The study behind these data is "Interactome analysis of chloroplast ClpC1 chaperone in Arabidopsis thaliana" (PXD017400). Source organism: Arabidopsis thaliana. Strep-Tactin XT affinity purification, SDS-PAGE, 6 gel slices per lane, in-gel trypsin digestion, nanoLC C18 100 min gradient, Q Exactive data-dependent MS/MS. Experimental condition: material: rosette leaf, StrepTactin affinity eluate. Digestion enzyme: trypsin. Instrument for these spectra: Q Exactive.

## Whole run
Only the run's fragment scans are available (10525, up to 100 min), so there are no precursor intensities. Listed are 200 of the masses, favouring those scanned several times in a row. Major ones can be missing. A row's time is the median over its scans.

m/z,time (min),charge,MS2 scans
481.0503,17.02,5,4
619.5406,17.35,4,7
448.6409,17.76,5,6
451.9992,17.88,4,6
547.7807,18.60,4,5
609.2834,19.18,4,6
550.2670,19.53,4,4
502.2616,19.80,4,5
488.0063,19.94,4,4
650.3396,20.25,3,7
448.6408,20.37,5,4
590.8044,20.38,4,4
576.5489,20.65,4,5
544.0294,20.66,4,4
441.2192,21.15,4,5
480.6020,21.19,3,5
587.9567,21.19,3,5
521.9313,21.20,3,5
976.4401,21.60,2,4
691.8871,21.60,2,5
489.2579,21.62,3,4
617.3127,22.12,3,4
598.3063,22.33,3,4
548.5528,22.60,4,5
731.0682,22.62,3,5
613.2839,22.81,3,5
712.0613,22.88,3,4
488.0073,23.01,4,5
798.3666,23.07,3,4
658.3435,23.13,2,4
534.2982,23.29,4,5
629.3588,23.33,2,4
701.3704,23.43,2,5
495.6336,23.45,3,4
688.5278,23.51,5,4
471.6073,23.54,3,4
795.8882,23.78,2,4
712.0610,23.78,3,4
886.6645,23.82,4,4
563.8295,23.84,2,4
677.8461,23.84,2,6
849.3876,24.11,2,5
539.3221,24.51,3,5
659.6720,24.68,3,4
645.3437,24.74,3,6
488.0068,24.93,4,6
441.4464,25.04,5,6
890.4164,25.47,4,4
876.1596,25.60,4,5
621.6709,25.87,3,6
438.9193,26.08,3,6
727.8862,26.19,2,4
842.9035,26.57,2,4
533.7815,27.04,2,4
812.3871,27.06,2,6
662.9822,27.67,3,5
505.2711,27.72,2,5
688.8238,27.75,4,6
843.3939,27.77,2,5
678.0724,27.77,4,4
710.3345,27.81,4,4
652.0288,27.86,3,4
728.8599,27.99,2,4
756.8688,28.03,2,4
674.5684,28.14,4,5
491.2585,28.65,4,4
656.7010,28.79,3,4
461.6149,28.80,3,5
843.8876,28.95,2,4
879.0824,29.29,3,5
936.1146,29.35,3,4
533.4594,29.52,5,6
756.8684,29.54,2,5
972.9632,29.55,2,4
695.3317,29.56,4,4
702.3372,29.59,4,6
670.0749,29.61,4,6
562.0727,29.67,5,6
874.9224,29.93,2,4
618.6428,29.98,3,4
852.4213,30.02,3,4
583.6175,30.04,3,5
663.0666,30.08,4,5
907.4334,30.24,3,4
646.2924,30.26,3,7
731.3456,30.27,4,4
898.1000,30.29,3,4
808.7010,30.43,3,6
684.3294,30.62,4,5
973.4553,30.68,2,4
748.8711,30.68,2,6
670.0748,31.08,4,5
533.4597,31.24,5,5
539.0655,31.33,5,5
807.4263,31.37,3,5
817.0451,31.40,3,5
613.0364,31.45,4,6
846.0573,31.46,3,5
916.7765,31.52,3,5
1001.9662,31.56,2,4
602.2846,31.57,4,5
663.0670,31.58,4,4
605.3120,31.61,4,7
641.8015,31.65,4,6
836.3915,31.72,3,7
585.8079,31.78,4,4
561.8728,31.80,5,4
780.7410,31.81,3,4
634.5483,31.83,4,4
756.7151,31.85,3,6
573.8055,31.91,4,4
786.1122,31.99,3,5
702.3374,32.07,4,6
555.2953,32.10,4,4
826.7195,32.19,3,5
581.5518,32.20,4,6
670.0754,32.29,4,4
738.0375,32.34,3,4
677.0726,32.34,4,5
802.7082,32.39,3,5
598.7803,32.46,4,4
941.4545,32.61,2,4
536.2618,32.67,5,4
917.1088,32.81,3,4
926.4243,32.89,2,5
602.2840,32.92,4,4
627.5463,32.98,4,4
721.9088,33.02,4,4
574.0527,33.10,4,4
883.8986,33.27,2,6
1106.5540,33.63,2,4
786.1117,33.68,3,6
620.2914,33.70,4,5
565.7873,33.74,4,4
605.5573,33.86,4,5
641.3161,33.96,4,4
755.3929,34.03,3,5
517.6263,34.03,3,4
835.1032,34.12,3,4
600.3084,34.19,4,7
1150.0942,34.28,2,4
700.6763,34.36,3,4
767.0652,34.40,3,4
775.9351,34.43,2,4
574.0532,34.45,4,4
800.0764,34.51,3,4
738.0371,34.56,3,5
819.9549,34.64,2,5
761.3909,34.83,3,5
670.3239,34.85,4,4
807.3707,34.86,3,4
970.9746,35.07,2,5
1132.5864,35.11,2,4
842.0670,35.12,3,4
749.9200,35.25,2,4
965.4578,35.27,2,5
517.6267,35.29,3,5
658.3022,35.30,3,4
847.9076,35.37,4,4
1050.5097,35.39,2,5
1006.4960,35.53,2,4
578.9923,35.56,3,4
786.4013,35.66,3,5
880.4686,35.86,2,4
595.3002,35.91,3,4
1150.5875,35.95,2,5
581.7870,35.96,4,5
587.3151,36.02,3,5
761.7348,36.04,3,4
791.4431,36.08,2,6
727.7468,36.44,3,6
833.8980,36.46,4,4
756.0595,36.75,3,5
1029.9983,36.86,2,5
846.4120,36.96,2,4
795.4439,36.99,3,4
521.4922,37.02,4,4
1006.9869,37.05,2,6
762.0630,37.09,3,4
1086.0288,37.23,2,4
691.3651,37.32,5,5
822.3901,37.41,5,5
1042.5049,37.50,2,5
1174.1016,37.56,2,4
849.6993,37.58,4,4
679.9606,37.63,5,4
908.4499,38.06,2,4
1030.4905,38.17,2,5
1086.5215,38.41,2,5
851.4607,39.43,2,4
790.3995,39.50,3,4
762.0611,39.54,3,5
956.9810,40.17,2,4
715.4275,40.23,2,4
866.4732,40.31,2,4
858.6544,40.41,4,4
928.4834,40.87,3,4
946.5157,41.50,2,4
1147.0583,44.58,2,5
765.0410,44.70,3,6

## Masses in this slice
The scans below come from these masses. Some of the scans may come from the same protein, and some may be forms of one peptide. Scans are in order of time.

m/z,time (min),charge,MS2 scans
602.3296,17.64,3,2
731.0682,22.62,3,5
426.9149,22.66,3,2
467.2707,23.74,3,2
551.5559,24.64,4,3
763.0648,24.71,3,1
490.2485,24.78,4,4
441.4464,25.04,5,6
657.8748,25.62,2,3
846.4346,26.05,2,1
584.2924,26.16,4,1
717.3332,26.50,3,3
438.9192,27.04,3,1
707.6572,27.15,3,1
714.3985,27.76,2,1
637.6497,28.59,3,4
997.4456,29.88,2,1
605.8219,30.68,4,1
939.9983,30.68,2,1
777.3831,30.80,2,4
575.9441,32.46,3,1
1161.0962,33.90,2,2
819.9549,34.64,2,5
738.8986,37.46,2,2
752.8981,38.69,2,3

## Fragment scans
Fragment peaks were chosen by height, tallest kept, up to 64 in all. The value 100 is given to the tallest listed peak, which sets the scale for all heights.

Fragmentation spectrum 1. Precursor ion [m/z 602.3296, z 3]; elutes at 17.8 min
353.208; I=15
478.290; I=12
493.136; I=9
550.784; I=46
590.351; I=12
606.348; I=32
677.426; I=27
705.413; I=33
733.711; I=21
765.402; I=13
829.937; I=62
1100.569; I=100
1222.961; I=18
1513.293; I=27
Labelled peaks:
- y9+, 1100.569
- y9++, 550.784
- b4+, 478.290
- b5+, 606.348
- b6+, 705.413
- b6++, 353.208
- b13++, 765.402
- b14++, 829.937
- a6+, 677.426
Best candidate: LRHAQVPEEARELEK - good

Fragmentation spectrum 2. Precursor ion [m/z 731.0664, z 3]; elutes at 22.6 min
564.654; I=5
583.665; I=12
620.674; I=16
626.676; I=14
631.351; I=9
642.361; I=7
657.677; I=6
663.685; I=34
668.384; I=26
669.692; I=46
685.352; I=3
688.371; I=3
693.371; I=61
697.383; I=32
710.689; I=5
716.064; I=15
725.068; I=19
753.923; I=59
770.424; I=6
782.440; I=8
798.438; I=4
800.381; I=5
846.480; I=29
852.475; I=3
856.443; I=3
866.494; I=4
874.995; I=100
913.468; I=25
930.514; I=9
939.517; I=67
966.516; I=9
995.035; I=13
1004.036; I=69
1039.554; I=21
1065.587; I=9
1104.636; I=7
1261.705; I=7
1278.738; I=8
Labelled peaks:
- y5+, 642.361
- y6+, 770.424
- y11+, 1278.738
- y12++, 697.383
- y13++, 753.923
- y14++, 846.480
- y15++, 874.995
- y16++, 939.517
- y16+++, 626.676
- y17++, 1004.036
- y17+++, 669.692
- y18++, 1039.554
- y18+++, 693.371
- b6+, 685.352
- b7+, 798.438
- b8+, 913.468
- y8-NH3+, 966.516
- y9-NH3+, 1065.587
- y11-NH3+, 1261.705
- y11-NH3++, 631.351
- y12-H2O++, 688.371
- y15-NH3++, 866.494
- y16-H2O++, 930.514
- y17-H2O++, 995.035
- precursor-H2O+++, 725.068
Best candidate: LAEEGK(+57.02)LDPVVGRQPQIER - good

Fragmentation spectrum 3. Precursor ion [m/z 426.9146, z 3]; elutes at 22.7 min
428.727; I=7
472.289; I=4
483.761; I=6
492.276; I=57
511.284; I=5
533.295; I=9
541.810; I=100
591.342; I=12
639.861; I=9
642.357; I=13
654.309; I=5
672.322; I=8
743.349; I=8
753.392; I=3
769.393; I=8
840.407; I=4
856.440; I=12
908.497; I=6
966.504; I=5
Labelled peaks:
- y5+, 642.357
- y8++, 492.276
- y9++, 541.810
- y10++, 591.342
- y6-NH3+, 753.392
- y7-H2O+, 908.497
- y8-NH3+, 966.504
- y8-NH3++, 483.761
- y9-NH3++, 533.295
Best candidate: PVVGRQPQIER - good

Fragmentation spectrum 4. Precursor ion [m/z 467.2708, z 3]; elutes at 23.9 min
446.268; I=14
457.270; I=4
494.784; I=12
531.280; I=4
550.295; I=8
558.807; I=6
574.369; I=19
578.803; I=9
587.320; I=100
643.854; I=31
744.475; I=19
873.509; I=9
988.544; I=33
Labelled peaks:
- y4+, 446.268
- y5+, 574.369
- y7+, 744.475
- y8+, 873.509
- y9+, 988.544
- y9++, 494.784
- y10++, 558.807
- y11++, 587.320
- y12++, 643.854
- y10-NH3++, 550.295
- y11-NH3++, 578.803
Best candidate: IIGQDEAVKAISR - firm

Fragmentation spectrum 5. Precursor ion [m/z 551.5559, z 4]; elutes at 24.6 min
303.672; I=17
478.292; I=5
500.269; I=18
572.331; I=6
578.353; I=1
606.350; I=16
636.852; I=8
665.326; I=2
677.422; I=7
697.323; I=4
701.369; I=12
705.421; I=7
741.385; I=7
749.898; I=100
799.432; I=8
Relative to scan 1, this peptide measures about 398.23 Da heavier. Shared peaks include scan 1's b4+, b5+ and b6+. Shifted by that mass, divided by the ion's charge: scan 1's y9++ to 749.898 (y12++ here).
Labelled peaks:
- y9++, 572.331
- y10++, 636.852
- y11++, 701.369
- y12++, 749.898
- y12+++, 500.269
- y13++, 799.432
- b4+, 478.292
- b5+, 606.350
- b6+, 705.421
- y12-NH3++, 741.385
- a5+, 578.353
- a6+, 677.422
Best candidate: LRHAQVPEEARELEKELR - good

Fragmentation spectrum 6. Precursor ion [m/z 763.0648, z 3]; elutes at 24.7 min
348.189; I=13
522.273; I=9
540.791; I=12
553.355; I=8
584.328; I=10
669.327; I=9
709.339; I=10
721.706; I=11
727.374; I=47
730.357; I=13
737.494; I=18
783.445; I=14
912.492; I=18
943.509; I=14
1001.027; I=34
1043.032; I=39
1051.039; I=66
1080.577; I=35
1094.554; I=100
Labelled peaks:
- y4+, 553.355
- y6+, 783.445
- y7+, 912.492
- y8++, 522.273
- y17++, 1051.039
- y18++, 1094.554
Best candidate: VSTDESDRLLKMEETLHKR - good

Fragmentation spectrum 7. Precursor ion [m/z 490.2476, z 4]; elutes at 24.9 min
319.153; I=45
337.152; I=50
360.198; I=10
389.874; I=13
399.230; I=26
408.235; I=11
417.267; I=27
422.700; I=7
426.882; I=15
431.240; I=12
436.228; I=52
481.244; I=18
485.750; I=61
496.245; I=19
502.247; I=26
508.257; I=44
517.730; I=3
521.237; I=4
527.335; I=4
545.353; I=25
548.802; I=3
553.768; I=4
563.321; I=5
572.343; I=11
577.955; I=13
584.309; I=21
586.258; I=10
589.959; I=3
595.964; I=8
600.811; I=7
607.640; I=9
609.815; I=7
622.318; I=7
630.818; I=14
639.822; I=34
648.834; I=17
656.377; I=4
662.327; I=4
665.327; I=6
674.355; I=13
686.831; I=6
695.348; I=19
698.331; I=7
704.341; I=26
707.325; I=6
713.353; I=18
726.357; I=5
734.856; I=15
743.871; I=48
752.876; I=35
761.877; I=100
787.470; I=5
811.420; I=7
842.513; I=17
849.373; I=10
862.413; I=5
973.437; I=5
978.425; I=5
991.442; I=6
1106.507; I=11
Labelled peaks:
- y5+, 698.331
- y6+, 811.420
- y9++, 584.309
- y9+++, 389.874
- y10++, 648.834
- y11++, 713.353
- y12++, 761.877
- y12+++, 508.257
- y15+++, 607.640
- b4+, 436.228
- b6+, 662.327
- b8+, 862.413
- b11++, 630.818
- b12++, 695.348
- y10-H2O++, 639.822
- y11-H2O++, 704.341
- y12-H2O++, 752.876
- b3-H2O+, 319.153
- b8-H2O++, 422.700
- b11-NH3++, 622.318
- b12-NH3++, 686.831
- a4+, 408.235
- precursor-H2O++++, 485.750
Best candidate: HAQVPEEARELEKELR and an aluminium ion in place of three protons (+23.958 Da), position not fixed by the fragments - good

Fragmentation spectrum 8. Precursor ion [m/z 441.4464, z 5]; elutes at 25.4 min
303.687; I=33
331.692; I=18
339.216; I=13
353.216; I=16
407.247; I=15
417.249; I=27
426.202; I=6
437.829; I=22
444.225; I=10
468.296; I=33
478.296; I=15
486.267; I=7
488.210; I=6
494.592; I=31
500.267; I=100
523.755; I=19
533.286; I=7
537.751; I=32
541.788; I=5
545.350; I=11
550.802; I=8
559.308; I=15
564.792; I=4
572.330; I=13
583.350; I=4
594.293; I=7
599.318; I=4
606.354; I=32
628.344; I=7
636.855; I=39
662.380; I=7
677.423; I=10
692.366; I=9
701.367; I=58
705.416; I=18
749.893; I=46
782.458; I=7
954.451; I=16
Same neutral mass as scan 5, at another charge. Shared peaks include scan 5's b4+, b5+, b6+, y9++, y10++, y11++, y12++ and y12+++.
Labelled peaks:
- y3+, 417.249
- y4+, 545.350
- y9++, 572.330
- y10++, 636.855
- y11++, 701.367
- y12++, 749.893
- y12+++, 500.267
- y13+++, 533.286
- b3+, 407.247
- b4+, 478.296
- b5+, 606.354
- b6+, 705.416
- b6++, 353.216
- y10-NH3++, 628.344
- y11-H2O++, 692.366
- a6+, 677.423
Best candidate: LRHAQVPEEARELEKELR - firm

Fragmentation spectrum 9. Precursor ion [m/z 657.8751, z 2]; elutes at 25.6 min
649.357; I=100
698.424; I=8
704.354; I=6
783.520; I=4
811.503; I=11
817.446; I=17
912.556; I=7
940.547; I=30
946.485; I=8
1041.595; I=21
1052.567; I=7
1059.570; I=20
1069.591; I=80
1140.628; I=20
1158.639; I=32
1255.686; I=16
Labelled peaks:
- y6+, 704.354
- y7+, 817.446
- y8+, 946.485
- y9+, 1059.570
- y10+, 1158.639
- b6+, 698.424
- b7+, 811.503
- b8+, 940.547
- b9+, 1069.591
- b10+, 1140.628
- b9-NH3+, 1052.567
- a8+, 912.556
- a9+, 1041.595
- precursor-NH3++, 649.357
Best candidate: RVLELSLEEAR - firm

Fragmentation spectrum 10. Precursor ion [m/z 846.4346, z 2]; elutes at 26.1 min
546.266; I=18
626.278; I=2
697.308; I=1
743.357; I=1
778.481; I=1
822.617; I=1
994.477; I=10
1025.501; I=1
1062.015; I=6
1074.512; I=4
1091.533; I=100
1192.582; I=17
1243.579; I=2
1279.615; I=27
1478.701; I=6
Labelled peaks:
- y4+, 626.278
- y5+, 697.308
- y8+, 994.477
- y9+, 1091.533
- y9++, 546.266
- y10+, 1192.582
- y11+, 1279.615
- y13+, 1478.701
- y9-NH3+, 1074.512
Best candidate: VLAQSTPPSLAC(+57.02)YQR selected as M+1 - firm

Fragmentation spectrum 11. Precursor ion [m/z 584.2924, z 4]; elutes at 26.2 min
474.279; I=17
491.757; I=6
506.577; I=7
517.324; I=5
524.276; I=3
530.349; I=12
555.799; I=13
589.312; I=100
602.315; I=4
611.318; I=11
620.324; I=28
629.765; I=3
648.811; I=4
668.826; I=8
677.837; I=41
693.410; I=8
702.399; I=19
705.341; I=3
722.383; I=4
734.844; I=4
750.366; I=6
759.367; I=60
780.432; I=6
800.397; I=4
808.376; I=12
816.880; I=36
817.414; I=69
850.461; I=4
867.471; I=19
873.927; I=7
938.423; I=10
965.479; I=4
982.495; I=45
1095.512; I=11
Labelled peaks:
- y4+, 530.349
- y5+, 693.410
- y6+, 780.432
- y7+, 867.471
- y8+, 982.495
- y8++, 491.757
- y9++, 555.799
- y10++, 620.324
- y11++, 677.837
- y12++, 759.367
- y12+++, 506.577
- y13++, 816.880
- b4+, 474.279
- b5+, 589.312
- b6+, 702.399
- b7+, 817.414
- b9+, 1095.512
- y8-NH3+, 965.479
- y10-H2O++, 611.318
- y11-H2O++, 668.826
- y12-H2O++, 750.366
- y13-NH3++, 808.376
- b7-NH3+, 800.397
Best candidate: RIGFDLDYDEKDSSYNRIK - firm

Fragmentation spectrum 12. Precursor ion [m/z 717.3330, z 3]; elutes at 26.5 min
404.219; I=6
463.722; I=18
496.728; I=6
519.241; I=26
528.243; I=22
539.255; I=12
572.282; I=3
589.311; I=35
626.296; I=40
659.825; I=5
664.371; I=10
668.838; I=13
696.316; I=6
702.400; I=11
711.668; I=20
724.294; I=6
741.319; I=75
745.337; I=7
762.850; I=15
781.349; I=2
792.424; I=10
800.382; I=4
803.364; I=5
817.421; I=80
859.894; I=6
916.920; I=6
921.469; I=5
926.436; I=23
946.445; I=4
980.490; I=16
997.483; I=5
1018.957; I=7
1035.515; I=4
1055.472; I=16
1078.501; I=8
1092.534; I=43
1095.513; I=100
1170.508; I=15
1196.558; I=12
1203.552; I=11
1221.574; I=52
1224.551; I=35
Relative to scan 11, this peptide measures about 184.16 Da lighter. Shared peaks include that scan's b5+, b6+, b7+ and b9+. Shifted by that mass, divided by the ion's charge: that scan's y9++ to 463.722 (y7++ here), y10++ to 528.243 (y8++ here).
Labelled peaks:
- y4+, 539.255
- y5+, 626.296
- y6+, 741.319
- y7+, 926.436
- y7++, 463.722
- y8+, 1055.472
- y8++, 528.243
- y9+, 1170.508
- y12++, 781.349
- b5+, 589.311
- b6+, 702.400
- b7+, 817.421
- b8+, 980.490
- b9+, 1095.513
- b10+, 1224.551
- b12++, 762.850
- y6-NH3+, 724.294
- y8-H2O++, 519.241
- b5-NH3+, 572.282
- b7-NH3+, 800.382
- b9-NH3+, 1078.501
- a10+, 1196.558
- precursor-NH3+++, 711.668
Best candidate: RIGFDLDYDEK(+57.02)DSSYNR - good

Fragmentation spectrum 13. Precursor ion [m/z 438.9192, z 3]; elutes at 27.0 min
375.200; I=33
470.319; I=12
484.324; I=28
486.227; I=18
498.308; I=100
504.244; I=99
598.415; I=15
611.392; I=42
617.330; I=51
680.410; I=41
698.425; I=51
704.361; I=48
Labelled peaks:
- y3+, 375.200
- y4+, 504.244
- y5+, 617.330
- y6+, 704.361
- b4+, 498.308
- b5+, 611.392
- b6+, 698.425
- b6-H2O+, 680.410
Best candidate: RVLELSLEEAR - firm

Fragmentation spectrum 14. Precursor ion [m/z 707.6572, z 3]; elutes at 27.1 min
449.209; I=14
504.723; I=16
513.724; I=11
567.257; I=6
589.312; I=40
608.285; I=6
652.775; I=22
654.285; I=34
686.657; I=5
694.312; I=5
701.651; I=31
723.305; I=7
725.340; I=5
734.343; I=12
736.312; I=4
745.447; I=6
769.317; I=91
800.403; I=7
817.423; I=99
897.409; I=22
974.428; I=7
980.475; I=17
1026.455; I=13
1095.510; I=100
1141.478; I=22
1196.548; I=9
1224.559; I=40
Compared with scan 12, this peptide measures about 29.03 Da lighter. The peaks in common include that scan's b5+, b7+, b8+, b9+ and b10+. Moved by the same mass, divided by the ion's charge: scan 12's y7+ to 897.409, y7++ to 449.209, y8+ to 1026.455, y8++ to 513.724, y9+ to 1141.478.
Labelled peaks:
- y4+, 567.257
- y5+, 654.285
- y6+, 769.317
- y7+, 897.409
- y7++, 449.209
- y8+, 1026.455
- y8++, 513.724
- y9+, 1141.478
- y10++, 652.775
- b5+, 589.312
- b7+, 817.423
- b8+, 980.475
- b9+, 1095.510
- b10+, 1224.559
- b12++, 734.343
- y8-H2O++, 504.723
- y16-NH3++, 974.428
- b7-NH3+, 800.403
- b12-H2O++, 725.340
- precursor-H2O+++, 701.651
Best candidate: RIGFDLDYDEKDSS(+27.99)YNR - fair; or RIGFDLDYDEKDS(+27.99)SYNR - speculative
The site of the modification is ambiguous.

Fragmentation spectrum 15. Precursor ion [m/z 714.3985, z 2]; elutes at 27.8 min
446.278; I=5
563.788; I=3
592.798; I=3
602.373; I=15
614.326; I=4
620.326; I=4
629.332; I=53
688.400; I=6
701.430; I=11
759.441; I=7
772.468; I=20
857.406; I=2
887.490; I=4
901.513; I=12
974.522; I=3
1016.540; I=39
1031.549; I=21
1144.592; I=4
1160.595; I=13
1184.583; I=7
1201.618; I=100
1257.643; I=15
Compared with scan 4, the neutral mass is about 27.99 Da heavier. Shared peaks include scan 4's y4+. Shifted by that mass: scan 4's y7+ to 772.468, y8+ to 901.513, y9+ to 1016.540.
Labelled peaks:
- y4+, 446.278
- y6+, 701.430
- y7+, 772.468
- y8+, 901.513
- y9+, 1016.540
- y10+, 1144.592
- y11+, 1201.618
- y11-NH3+, 1184.583
- y11-NH3++, 592.798
Best candidate: IIGQDEAVK(+27.99)AISR - good

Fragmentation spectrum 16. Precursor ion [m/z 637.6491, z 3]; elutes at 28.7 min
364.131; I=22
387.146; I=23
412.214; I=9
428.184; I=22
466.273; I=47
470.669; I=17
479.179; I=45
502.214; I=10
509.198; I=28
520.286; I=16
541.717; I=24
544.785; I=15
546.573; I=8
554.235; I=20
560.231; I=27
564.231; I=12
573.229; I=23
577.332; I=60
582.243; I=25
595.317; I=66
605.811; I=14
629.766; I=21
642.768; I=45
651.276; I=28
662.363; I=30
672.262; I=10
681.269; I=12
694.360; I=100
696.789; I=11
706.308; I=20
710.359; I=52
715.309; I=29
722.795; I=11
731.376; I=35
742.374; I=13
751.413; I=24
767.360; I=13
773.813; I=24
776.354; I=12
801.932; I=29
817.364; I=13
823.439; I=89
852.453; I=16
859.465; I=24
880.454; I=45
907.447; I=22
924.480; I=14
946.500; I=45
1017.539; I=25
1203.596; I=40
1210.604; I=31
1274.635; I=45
Labelled peaks: none made
Best candidate: no reliable match

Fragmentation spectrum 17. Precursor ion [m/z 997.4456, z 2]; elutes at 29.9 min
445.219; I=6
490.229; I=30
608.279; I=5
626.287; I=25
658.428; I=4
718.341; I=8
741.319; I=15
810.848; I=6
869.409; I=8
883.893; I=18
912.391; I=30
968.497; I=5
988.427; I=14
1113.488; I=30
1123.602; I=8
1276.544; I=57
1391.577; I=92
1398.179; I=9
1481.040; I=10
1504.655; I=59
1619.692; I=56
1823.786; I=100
Labelled peaks: none made
Best candidate: none found

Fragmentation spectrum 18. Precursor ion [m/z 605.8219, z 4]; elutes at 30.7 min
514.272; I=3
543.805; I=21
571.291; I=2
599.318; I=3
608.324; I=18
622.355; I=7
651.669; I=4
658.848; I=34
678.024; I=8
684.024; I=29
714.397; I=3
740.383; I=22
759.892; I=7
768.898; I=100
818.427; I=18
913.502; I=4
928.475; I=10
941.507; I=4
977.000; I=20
Labelled peaks:
- y10++, 543.805
- y11++, 608.324
- y12++, 658.848
- y13++, 740.383
- y14++, 768.898
- y15++, 818.427
- y17++, 928.475
- y18++, 977.000
- y18+++, 651.669
- y19+++, 684.024
- b7+, 622.355
- b10+, 941.507
- y6-NH3+, 714.397
- y11-H2O++, 599.318
- y14-H2O++, 759.892
- internal PPGYVG, 571.291
Best candidate: LIGSPPGYVGYTEGGQLTEAVRR - good

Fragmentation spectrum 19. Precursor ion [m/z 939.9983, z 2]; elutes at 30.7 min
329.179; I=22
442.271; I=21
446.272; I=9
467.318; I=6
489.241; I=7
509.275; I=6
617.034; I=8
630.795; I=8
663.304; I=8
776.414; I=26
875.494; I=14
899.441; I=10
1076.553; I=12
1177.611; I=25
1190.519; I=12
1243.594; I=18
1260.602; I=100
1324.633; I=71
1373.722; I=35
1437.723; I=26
Labelled peaks:
- y7+, 776.414
- y8+, 875.494
- y10+, 1076.553
- y11+, 1177.611
- y12+, 1324.633
- y13+, 1437.723
- b3+, 329.179
- b4+, 442.271
- y13-CH4SO+, 1373.722
Best candidate: NTLLIM(+15.99)TSNVGSSVIE(+57.02)K - speculative; or NTLLIM(+15.99)TSNVGSSVIEK(+57.02) - speculative
The site of the modification is ambiguous.

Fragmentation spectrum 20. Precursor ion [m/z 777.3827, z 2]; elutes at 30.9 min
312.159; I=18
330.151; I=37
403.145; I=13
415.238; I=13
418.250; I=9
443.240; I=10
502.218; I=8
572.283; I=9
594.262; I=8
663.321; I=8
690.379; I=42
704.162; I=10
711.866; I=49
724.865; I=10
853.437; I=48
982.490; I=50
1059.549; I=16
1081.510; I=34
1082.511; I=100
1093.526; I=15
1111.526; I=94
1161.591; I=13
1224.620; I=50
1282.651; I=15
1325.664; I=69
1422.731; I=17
Labelled peaks: none made
Best candidate: none found

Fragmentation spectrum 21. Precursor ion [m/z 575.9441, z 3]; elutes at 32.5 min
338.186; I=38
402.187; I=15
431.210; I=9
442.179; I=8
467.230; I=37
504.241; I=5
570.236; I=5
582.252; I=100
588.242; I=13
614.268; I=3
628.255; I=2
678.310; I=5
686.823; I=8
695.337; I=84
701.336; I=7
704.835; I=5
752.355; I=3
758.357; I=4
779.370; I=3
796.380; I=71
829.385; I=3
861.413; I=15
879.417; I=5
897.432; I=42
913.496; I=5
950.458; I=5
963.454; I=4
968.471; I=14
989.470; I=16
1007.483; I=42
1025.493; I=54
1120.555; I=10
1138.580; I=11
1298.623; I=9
Labelled peaks:
- y2+, 338.186
- y3+, 467.230
- y4+, 582.252
- y5+, 695.337
- y6+, 796.380
- y7+, 897.432
- y8+, 968.471
- y9+, 1025.493
- y10+, 1138.580
- y11+, 1298.623
- b5+, 588.242
- b6+, 701.336
- b7+, 758.357
- b8+, 829.385
- y5-NH3+, 678.310
- y6-NH3+, 779.370
- y7-H2O+, 879.417
- y8-H2O+, 950.458
- y9-H2O+, 1007.483
- y9-H2O++, 504.241
- y10-H2O+, 1120.555
- y12-H2O++, 704.835
- b5-H2O+, 570.236
Best candidate: GELQC(+57.02)IGATTLDEYR - tentative; or GELQC(+57.02)IGATTIDEYR - tentative
Mass alone cannot separate the I and L versions.

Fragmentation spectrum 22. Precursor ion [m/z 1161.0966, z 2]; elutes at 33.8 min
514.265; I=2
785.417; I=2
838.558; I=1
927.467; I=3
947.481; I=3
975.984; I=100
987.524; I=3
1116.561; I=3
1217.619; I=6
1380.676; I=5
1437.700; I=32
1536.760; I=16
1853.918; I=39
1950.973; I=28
Labelled peaks:
- y9+, 987.524
- y10+, 1116.561
- y11+, 1217.619
- y12+, 1380.676
- y13+, 1437.700
- y14+, 1536.760
- y17+, 1853.918
- y17++, 927.467
- y18+, 1950.973
- y18++, 975.984
- b8+, 785.417
- y4-NH3+, 514.265
Best candidate: LIGSPPGYVGYTEGGQLTE(+57.02)AVR - speculative

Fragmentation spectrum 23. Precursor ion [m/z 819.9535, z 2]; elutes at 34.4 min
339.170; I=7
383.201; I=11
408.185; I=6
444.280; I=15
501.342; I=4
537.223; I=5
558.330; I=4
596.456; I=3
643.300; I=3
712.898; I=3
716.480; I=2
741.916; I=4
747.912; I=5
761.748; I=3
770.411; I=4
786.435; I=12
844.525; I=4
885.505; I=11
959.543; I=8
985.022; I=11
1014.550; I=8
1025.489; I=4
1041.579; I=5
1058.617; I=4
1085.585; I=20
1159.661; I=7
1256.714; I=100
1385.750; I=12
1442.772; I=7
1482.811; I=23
Labelled peaks:
- y4+, 501.342
- y7+, 844.525
- y8+, 959.543
- y9+, 1058.617
- y10+, 1159.661
- y11+, 1256.714
- y12+, 1385.750
- y13+, 1482.811
- y13++, 741.916
- b9+, 1025.489
- y9-NH3+, 1041.579
- internal PTVDET, 643.300
Best candidate: (+57.02)-VPEPTVDETIQILK - fair

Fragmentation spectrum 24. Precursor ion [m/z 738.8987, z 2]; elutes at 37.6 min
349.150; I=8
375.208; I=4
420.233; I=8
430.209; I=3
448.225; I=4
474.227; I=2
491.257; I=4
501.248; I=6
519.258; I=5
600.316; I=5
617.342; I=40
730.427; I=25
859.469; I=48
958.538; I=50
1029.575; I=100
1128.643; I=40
Labelled peaks:
- y5+, 617.342
- y6+, 730.427
- y7+, 859.469
- y8+, 958.538
- y9+, 1029.575
- y10+, 1128.643
- b4+, 349.150
- b5+, 448.225
- b6+, 519.258
- b5-H2O+, 430.209
- b6-H2O+, 501.248
- b7-H2O+, 600.316
Best candidate: GSGFVAVEIPFTPR - good

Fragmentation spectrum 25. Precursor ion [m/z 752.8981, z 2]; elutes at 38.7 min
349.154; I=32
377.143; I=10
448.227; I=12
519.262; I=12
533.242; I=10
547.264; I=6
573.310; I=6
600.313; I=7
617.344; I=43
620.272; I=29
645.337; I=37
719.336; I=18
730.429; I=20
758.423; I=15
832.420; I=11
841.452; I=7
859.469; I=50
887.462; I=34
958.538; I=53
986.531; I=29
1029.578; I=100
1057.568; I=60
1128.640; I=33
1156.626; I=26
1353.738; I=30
Labelled peaks:
- y5+, 617.344
- y6+, 730.429
- y7+, 859.469
- y8+, 958.538
- y9+, 1029.578
- y10+, 1128.640
- b4+, 377.143
- y5-NH3+, 600.313
- y7-H2O+, 841.452
- a4+, 349.154
Best candidate: GS(+27.99)GFVAVEIPFTPR - speculative; or (+27.99)-GSGFVAVEIPFTPR - speculative; or GSGFVAVEIPFT(+27.99)PR - speculative
The site of the modification is ambiguous.

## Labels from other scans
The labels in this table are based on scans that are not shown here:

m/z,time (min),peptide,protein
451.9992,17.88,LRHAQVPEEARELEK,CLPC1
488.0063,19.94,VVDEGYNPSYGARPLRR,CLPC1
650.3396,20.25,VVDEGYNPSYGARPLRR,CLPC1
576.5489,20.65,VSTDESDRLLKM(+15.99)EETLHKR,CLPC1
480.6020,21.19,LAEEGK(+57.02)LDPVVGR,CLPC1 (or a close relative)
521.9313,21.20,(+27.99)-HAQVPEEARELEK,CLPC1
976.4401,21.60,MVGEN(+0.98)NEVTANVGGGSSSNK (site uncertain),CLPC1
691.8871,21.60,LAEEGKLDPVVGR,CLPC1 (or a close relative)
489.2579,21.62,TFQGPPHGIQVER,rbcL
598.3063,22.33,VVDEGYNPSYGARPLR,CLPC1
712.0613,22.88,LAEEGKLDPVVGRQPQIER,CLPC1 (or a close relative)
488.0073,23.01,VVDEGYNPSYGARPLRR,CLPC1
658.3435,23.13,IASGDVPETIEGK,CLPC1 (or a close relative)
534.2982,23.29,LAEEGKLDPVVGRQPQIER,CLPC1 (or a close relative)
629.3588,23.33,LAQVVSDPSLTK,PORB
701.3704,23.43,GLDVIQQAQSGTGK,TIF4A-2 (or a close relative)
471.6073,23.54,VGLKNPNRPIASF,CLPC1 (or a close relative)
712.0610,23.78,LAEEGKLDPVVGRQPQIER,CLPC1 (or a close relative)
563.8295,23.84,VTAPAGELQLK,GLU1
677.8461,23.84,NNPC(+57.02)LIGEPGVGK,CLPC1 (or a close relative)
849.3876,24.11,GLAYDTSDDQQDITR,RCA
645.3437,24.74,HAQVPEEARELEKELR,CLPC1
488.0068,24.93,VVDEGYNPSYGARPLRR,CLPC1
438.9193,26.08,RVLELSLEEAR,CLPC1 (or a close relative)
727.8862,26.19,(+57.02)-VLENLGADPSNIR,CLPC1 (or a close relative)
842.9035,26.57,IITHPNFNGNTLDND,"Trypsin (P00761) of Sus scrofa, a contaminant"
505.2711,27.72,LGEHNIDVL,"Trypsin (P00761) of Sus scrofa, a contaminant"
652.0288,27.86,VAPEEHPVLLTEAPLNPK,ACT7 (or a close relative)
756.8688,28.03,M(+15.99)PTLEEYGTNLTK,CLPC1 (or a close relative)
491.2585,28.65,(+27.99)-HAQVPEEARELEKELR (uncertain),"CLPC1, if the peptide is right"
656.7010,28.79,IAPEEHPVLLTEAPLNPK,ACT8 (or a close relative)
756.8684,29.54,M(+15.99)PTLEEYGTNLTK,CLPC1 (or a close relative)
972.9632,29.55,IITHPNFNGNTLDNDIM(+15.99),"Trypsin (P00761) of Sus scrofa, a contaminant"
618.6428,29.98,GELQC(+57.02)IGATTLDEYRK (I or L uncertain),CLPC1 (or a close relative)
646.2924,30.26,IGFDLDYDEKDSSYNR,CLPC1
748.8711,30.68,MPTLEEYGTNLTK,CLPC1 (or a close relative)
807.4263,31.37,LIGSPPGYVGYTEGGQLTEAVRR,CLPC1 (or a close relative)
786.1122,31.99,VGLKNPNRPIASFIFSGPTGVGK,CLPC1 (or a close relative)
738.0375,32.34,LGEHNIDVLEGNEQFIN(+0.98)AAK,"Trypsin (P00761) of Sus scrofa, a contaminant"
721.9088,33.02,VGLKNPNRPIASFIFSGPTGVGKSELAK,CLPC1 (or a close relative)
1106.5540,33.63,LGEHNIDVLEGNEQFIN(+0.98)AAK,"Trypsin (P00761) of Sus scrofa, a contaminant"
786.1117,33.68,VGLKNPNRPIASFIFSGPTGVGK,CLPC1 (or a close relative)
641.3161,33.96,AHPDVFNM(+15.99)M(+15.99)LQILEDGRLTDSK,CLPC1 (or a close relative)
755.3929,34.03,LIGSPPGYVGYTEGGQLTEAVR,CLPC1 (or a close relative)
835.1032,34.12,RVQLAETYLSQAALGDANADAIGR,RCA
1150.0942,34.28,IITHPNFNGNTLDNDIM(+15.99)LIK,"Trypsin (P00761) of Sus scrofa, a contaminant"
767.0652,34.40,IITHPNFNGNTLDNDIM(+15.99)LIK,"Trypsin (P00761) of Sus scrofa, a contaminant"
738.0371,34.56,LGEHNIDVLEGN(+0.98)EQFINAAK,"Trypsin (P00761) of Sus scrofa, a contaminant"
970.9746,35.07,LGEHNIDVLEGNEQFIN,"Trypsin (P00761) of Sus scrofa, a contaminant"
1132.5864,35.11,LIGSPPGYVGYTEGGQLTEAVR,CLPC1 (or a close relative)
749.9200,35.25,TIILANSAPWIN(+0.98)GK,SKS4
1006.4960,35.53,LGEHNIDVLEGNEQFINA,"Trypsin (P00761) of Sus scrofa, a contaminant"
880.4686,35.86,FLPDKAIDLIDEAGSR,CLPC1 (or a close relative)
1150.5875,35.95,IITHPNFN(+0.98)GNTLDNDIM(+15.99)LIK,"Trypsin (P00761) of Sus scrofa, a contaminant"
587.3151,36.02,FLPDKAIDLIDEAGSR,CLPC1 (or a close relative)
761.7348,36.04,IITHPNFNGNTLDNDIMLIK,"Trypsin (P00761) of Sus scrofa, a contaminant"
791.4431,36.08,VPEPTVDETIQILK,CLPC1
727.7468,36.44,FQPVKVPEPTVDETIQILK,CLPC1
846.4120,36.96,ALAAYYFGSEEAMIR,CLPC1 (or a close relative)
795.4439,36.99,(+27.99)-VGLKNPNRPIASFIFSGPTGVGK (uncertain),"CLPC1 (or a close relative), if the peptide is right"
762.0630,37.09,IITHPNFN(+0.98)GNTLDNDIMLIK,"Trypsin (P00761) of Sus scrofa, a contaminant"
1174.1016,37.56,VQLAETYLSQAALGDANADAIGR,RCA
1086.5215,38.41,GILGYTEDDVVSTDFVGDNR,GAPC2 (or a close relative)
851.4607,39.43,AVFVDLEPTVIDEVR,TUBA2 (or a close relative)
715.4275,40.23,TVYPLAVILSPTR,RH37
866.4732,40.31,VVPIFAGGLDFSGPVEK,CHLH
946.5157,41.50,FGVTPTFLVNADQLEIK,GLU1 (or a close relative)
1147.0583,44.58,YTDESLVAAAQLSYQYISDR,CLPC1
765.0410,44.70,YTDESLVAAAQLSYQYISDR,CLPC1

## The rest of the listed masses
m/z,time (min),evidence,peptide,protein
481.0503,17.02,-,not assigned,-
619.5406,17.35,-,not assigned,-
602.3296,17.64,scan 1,LRHAQVPEEARELEK,CLPC1
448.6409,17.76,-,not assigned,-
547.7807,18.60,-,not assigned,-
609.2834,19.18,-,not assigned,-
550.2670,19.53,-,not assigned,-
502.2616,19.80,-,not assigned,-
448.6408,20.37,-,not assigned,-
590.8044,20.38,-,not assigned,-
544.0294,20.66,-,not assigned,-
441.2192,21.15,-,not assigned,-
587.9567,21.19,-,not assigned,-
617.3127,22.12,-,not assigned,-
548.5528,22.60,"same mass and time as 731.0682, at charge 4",LAEEGK(+57.02)LDPVVGRQPQIER,CLPC1 (or a close relative)
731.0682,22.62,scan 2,LAEEGK(+57.02)LDPVVGRQPQIER,CLPC1 (or a close relative)
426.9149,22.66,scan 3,PVVGRQPQIER,CLPC1 (or a close relative)
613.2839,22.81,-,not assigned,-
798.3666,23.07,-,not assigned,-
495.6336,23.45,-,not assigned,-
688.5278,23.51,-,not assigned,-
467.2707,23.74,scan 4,IIGQDEAVKAISR,CLPC1
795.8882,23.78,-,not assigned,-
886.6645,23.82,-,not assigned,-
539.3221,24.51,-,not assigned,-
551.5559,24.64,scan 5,LRHAQVPEEARELEKELR,CLPC1
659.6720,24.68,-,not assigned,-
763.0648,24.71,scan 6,VSTDESDRLLKMEETLHKR,CLPC1
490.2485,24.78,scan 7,HAQVPEEARELEKELR with an aluminium ion in place of three protons (+23.958 Da) (unlocalised),CLPC1
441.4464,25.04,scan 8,LRHAQVPEEARELEKELR,CLPC1
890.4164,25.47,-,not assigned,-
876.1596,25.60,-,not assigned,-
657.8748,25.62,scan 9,RVLELSLEEAR,CLPC1 (or a close relative)
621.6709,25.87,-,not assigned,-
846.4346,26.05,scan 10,VLAQSTPPSLAC(+57.02)YQR selected as M+1,CLPC1
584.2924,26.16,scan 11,RIGFDLDYDEKDSSYNRIK,CLPC1
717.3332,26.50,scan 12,RIGFDLDYDEK(+57.02)DSSYNR,CLPC1
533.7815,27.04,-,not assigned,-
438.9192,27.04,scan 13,RVLELSLEEAR,CLPC1 (or a close relative)
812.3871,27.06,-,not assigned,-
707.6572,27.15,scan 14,RIGFDLDYDEKDSS(+27.99)YNR (site uncertain),CLPC1
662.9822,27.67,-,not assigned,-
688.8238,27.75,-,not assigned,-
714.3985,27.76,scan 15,IIGQDEAVK(+27.99)AISR,CLPC1
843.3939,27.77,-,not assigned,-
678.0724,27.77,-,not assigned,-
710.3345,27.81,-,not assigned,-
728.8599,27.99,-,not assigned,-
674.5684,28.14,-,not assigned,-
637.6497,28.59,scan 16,not assigned,-
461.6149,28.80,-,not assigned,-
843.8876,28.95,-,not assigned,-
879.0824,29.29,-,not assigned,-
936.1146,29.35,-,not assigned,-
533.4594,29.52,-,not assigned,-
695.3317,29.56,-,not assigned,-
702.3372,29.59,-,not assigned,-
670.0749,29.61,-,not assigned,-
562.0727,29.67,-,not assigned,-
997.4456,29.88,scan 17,not assigned,-
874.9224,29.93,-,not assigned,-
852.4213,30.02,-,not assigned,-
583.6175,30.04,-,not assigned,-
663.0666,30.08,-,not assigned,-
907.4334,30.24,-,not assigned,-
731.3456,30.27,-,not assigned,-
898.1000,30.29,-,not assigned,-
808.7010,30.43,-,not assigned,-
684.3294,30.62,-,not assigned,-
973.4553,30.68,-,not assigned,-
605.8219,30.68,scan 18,LIGSPPGYVGYTEGGQLTEAVRR,CLPC1 (or a close relative)
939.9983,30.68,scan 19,NTLLIM(+15.99)TSNVGSSVIE(+57.02)K (only a guess),"CLPC1 (or a close relative), if the peptide is right"
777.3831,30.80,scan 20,not assigned,-
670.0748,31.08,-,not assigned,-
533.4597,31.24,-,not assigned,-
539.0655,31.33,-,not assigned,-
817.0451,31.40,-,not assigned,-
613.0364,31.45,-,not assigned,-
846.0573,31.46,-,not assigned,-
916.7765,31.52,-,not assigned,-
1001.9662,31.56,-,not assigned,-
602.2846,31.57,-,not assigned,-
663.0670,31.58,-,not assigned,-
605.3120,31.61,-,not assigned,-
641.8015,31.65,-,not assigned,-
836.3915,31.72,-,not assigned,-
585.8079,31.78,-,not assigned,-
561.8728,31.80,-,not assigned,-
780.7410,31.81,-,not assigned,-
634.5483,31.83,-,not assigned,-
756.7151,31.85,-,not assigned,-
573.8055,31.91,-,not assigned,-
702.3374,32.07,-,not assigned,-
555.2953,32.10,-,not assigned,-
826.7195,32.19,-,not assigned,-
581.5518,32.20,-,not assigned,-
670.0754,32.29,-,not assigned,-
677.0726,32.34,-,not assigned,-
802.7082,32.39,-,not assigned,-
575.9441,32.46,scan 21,GELQC(+57.02)IGATTLDEYR (I or L uncertain),CLPC1 (or a close relative)
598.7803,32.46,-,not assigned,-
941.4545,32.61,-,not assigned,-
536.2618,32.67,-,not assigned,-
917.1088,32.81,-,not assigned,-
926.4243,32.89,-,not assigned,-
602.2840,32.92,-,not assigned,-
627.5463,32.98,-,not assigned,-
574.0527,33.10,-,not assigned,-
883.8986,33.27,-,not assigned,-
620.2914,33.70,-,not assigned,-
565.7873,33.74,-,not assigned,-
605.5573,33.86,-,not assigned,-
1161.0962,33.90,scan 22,LIGSPPGYVGYTEGGQLTE(+57.02)AVR (only a guess),"CLPC1 (or a close relative), if the peptide is right"
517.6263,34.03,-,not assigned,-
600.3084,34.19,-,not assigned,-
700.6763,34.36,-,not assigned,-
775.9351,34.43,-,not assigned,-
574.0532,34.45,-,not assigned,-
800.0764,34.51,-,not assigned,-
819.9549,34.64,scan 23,(+57.02)-VPEPTVDETIQILK (uncertain),"CLPC1, if the peptide is right"
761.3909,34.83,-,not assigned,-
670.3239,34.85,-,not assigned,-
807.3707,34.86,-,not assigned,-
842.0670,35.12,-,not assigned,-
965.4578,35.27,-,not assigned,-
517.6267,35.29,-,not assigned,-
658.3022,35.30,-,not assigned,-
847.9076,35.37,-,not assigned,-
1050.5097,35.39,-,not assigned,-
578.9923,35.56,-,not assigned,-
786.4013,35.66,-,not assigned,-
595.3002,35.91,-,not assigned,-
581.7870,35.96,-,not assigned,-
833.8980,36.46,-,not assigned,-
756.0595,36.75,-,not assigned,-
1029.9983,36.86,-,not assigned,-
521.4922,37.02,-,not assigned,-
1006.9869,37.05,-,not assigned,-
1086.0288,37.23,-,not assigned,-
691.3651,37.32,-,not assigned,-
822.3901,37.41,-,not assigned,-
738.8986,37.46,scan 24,GSGFVAVEIPFTPR,CLPC1 (or a close relative)
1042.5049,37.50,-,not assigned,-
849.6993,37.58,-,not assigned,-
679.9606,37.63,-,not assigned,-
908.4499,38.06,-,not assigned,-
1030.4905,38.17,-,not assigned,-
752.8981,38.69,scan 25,GS(+27.99)GFVAVEIPFTPR (only a guess),"CLPC1 (or a close relative), if the peptide is right"
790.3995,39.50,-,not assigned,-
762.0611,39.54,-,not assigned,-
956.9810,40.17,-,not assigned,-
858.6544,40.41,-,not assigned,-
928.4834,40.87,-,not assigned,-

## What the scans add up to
- Scans 1, 2, 3, 4, 5, 6, 7, 8, 9, 10, 11, 12, 13, 14, 15, 18, 21 and 24: 14 peptides of Chaperone protein ClpC1, chloroplastic (CLPC1, Q9FI56). These scans cover residues 7-21, 163-176, 179-189, 267-285, 401-415, 498-515, 591-622, 686-708 and 771-789 of its 929 residues. 6 of the peptides could also come from a close relative. Scans 19, 22, 23 and 25 may belong here too.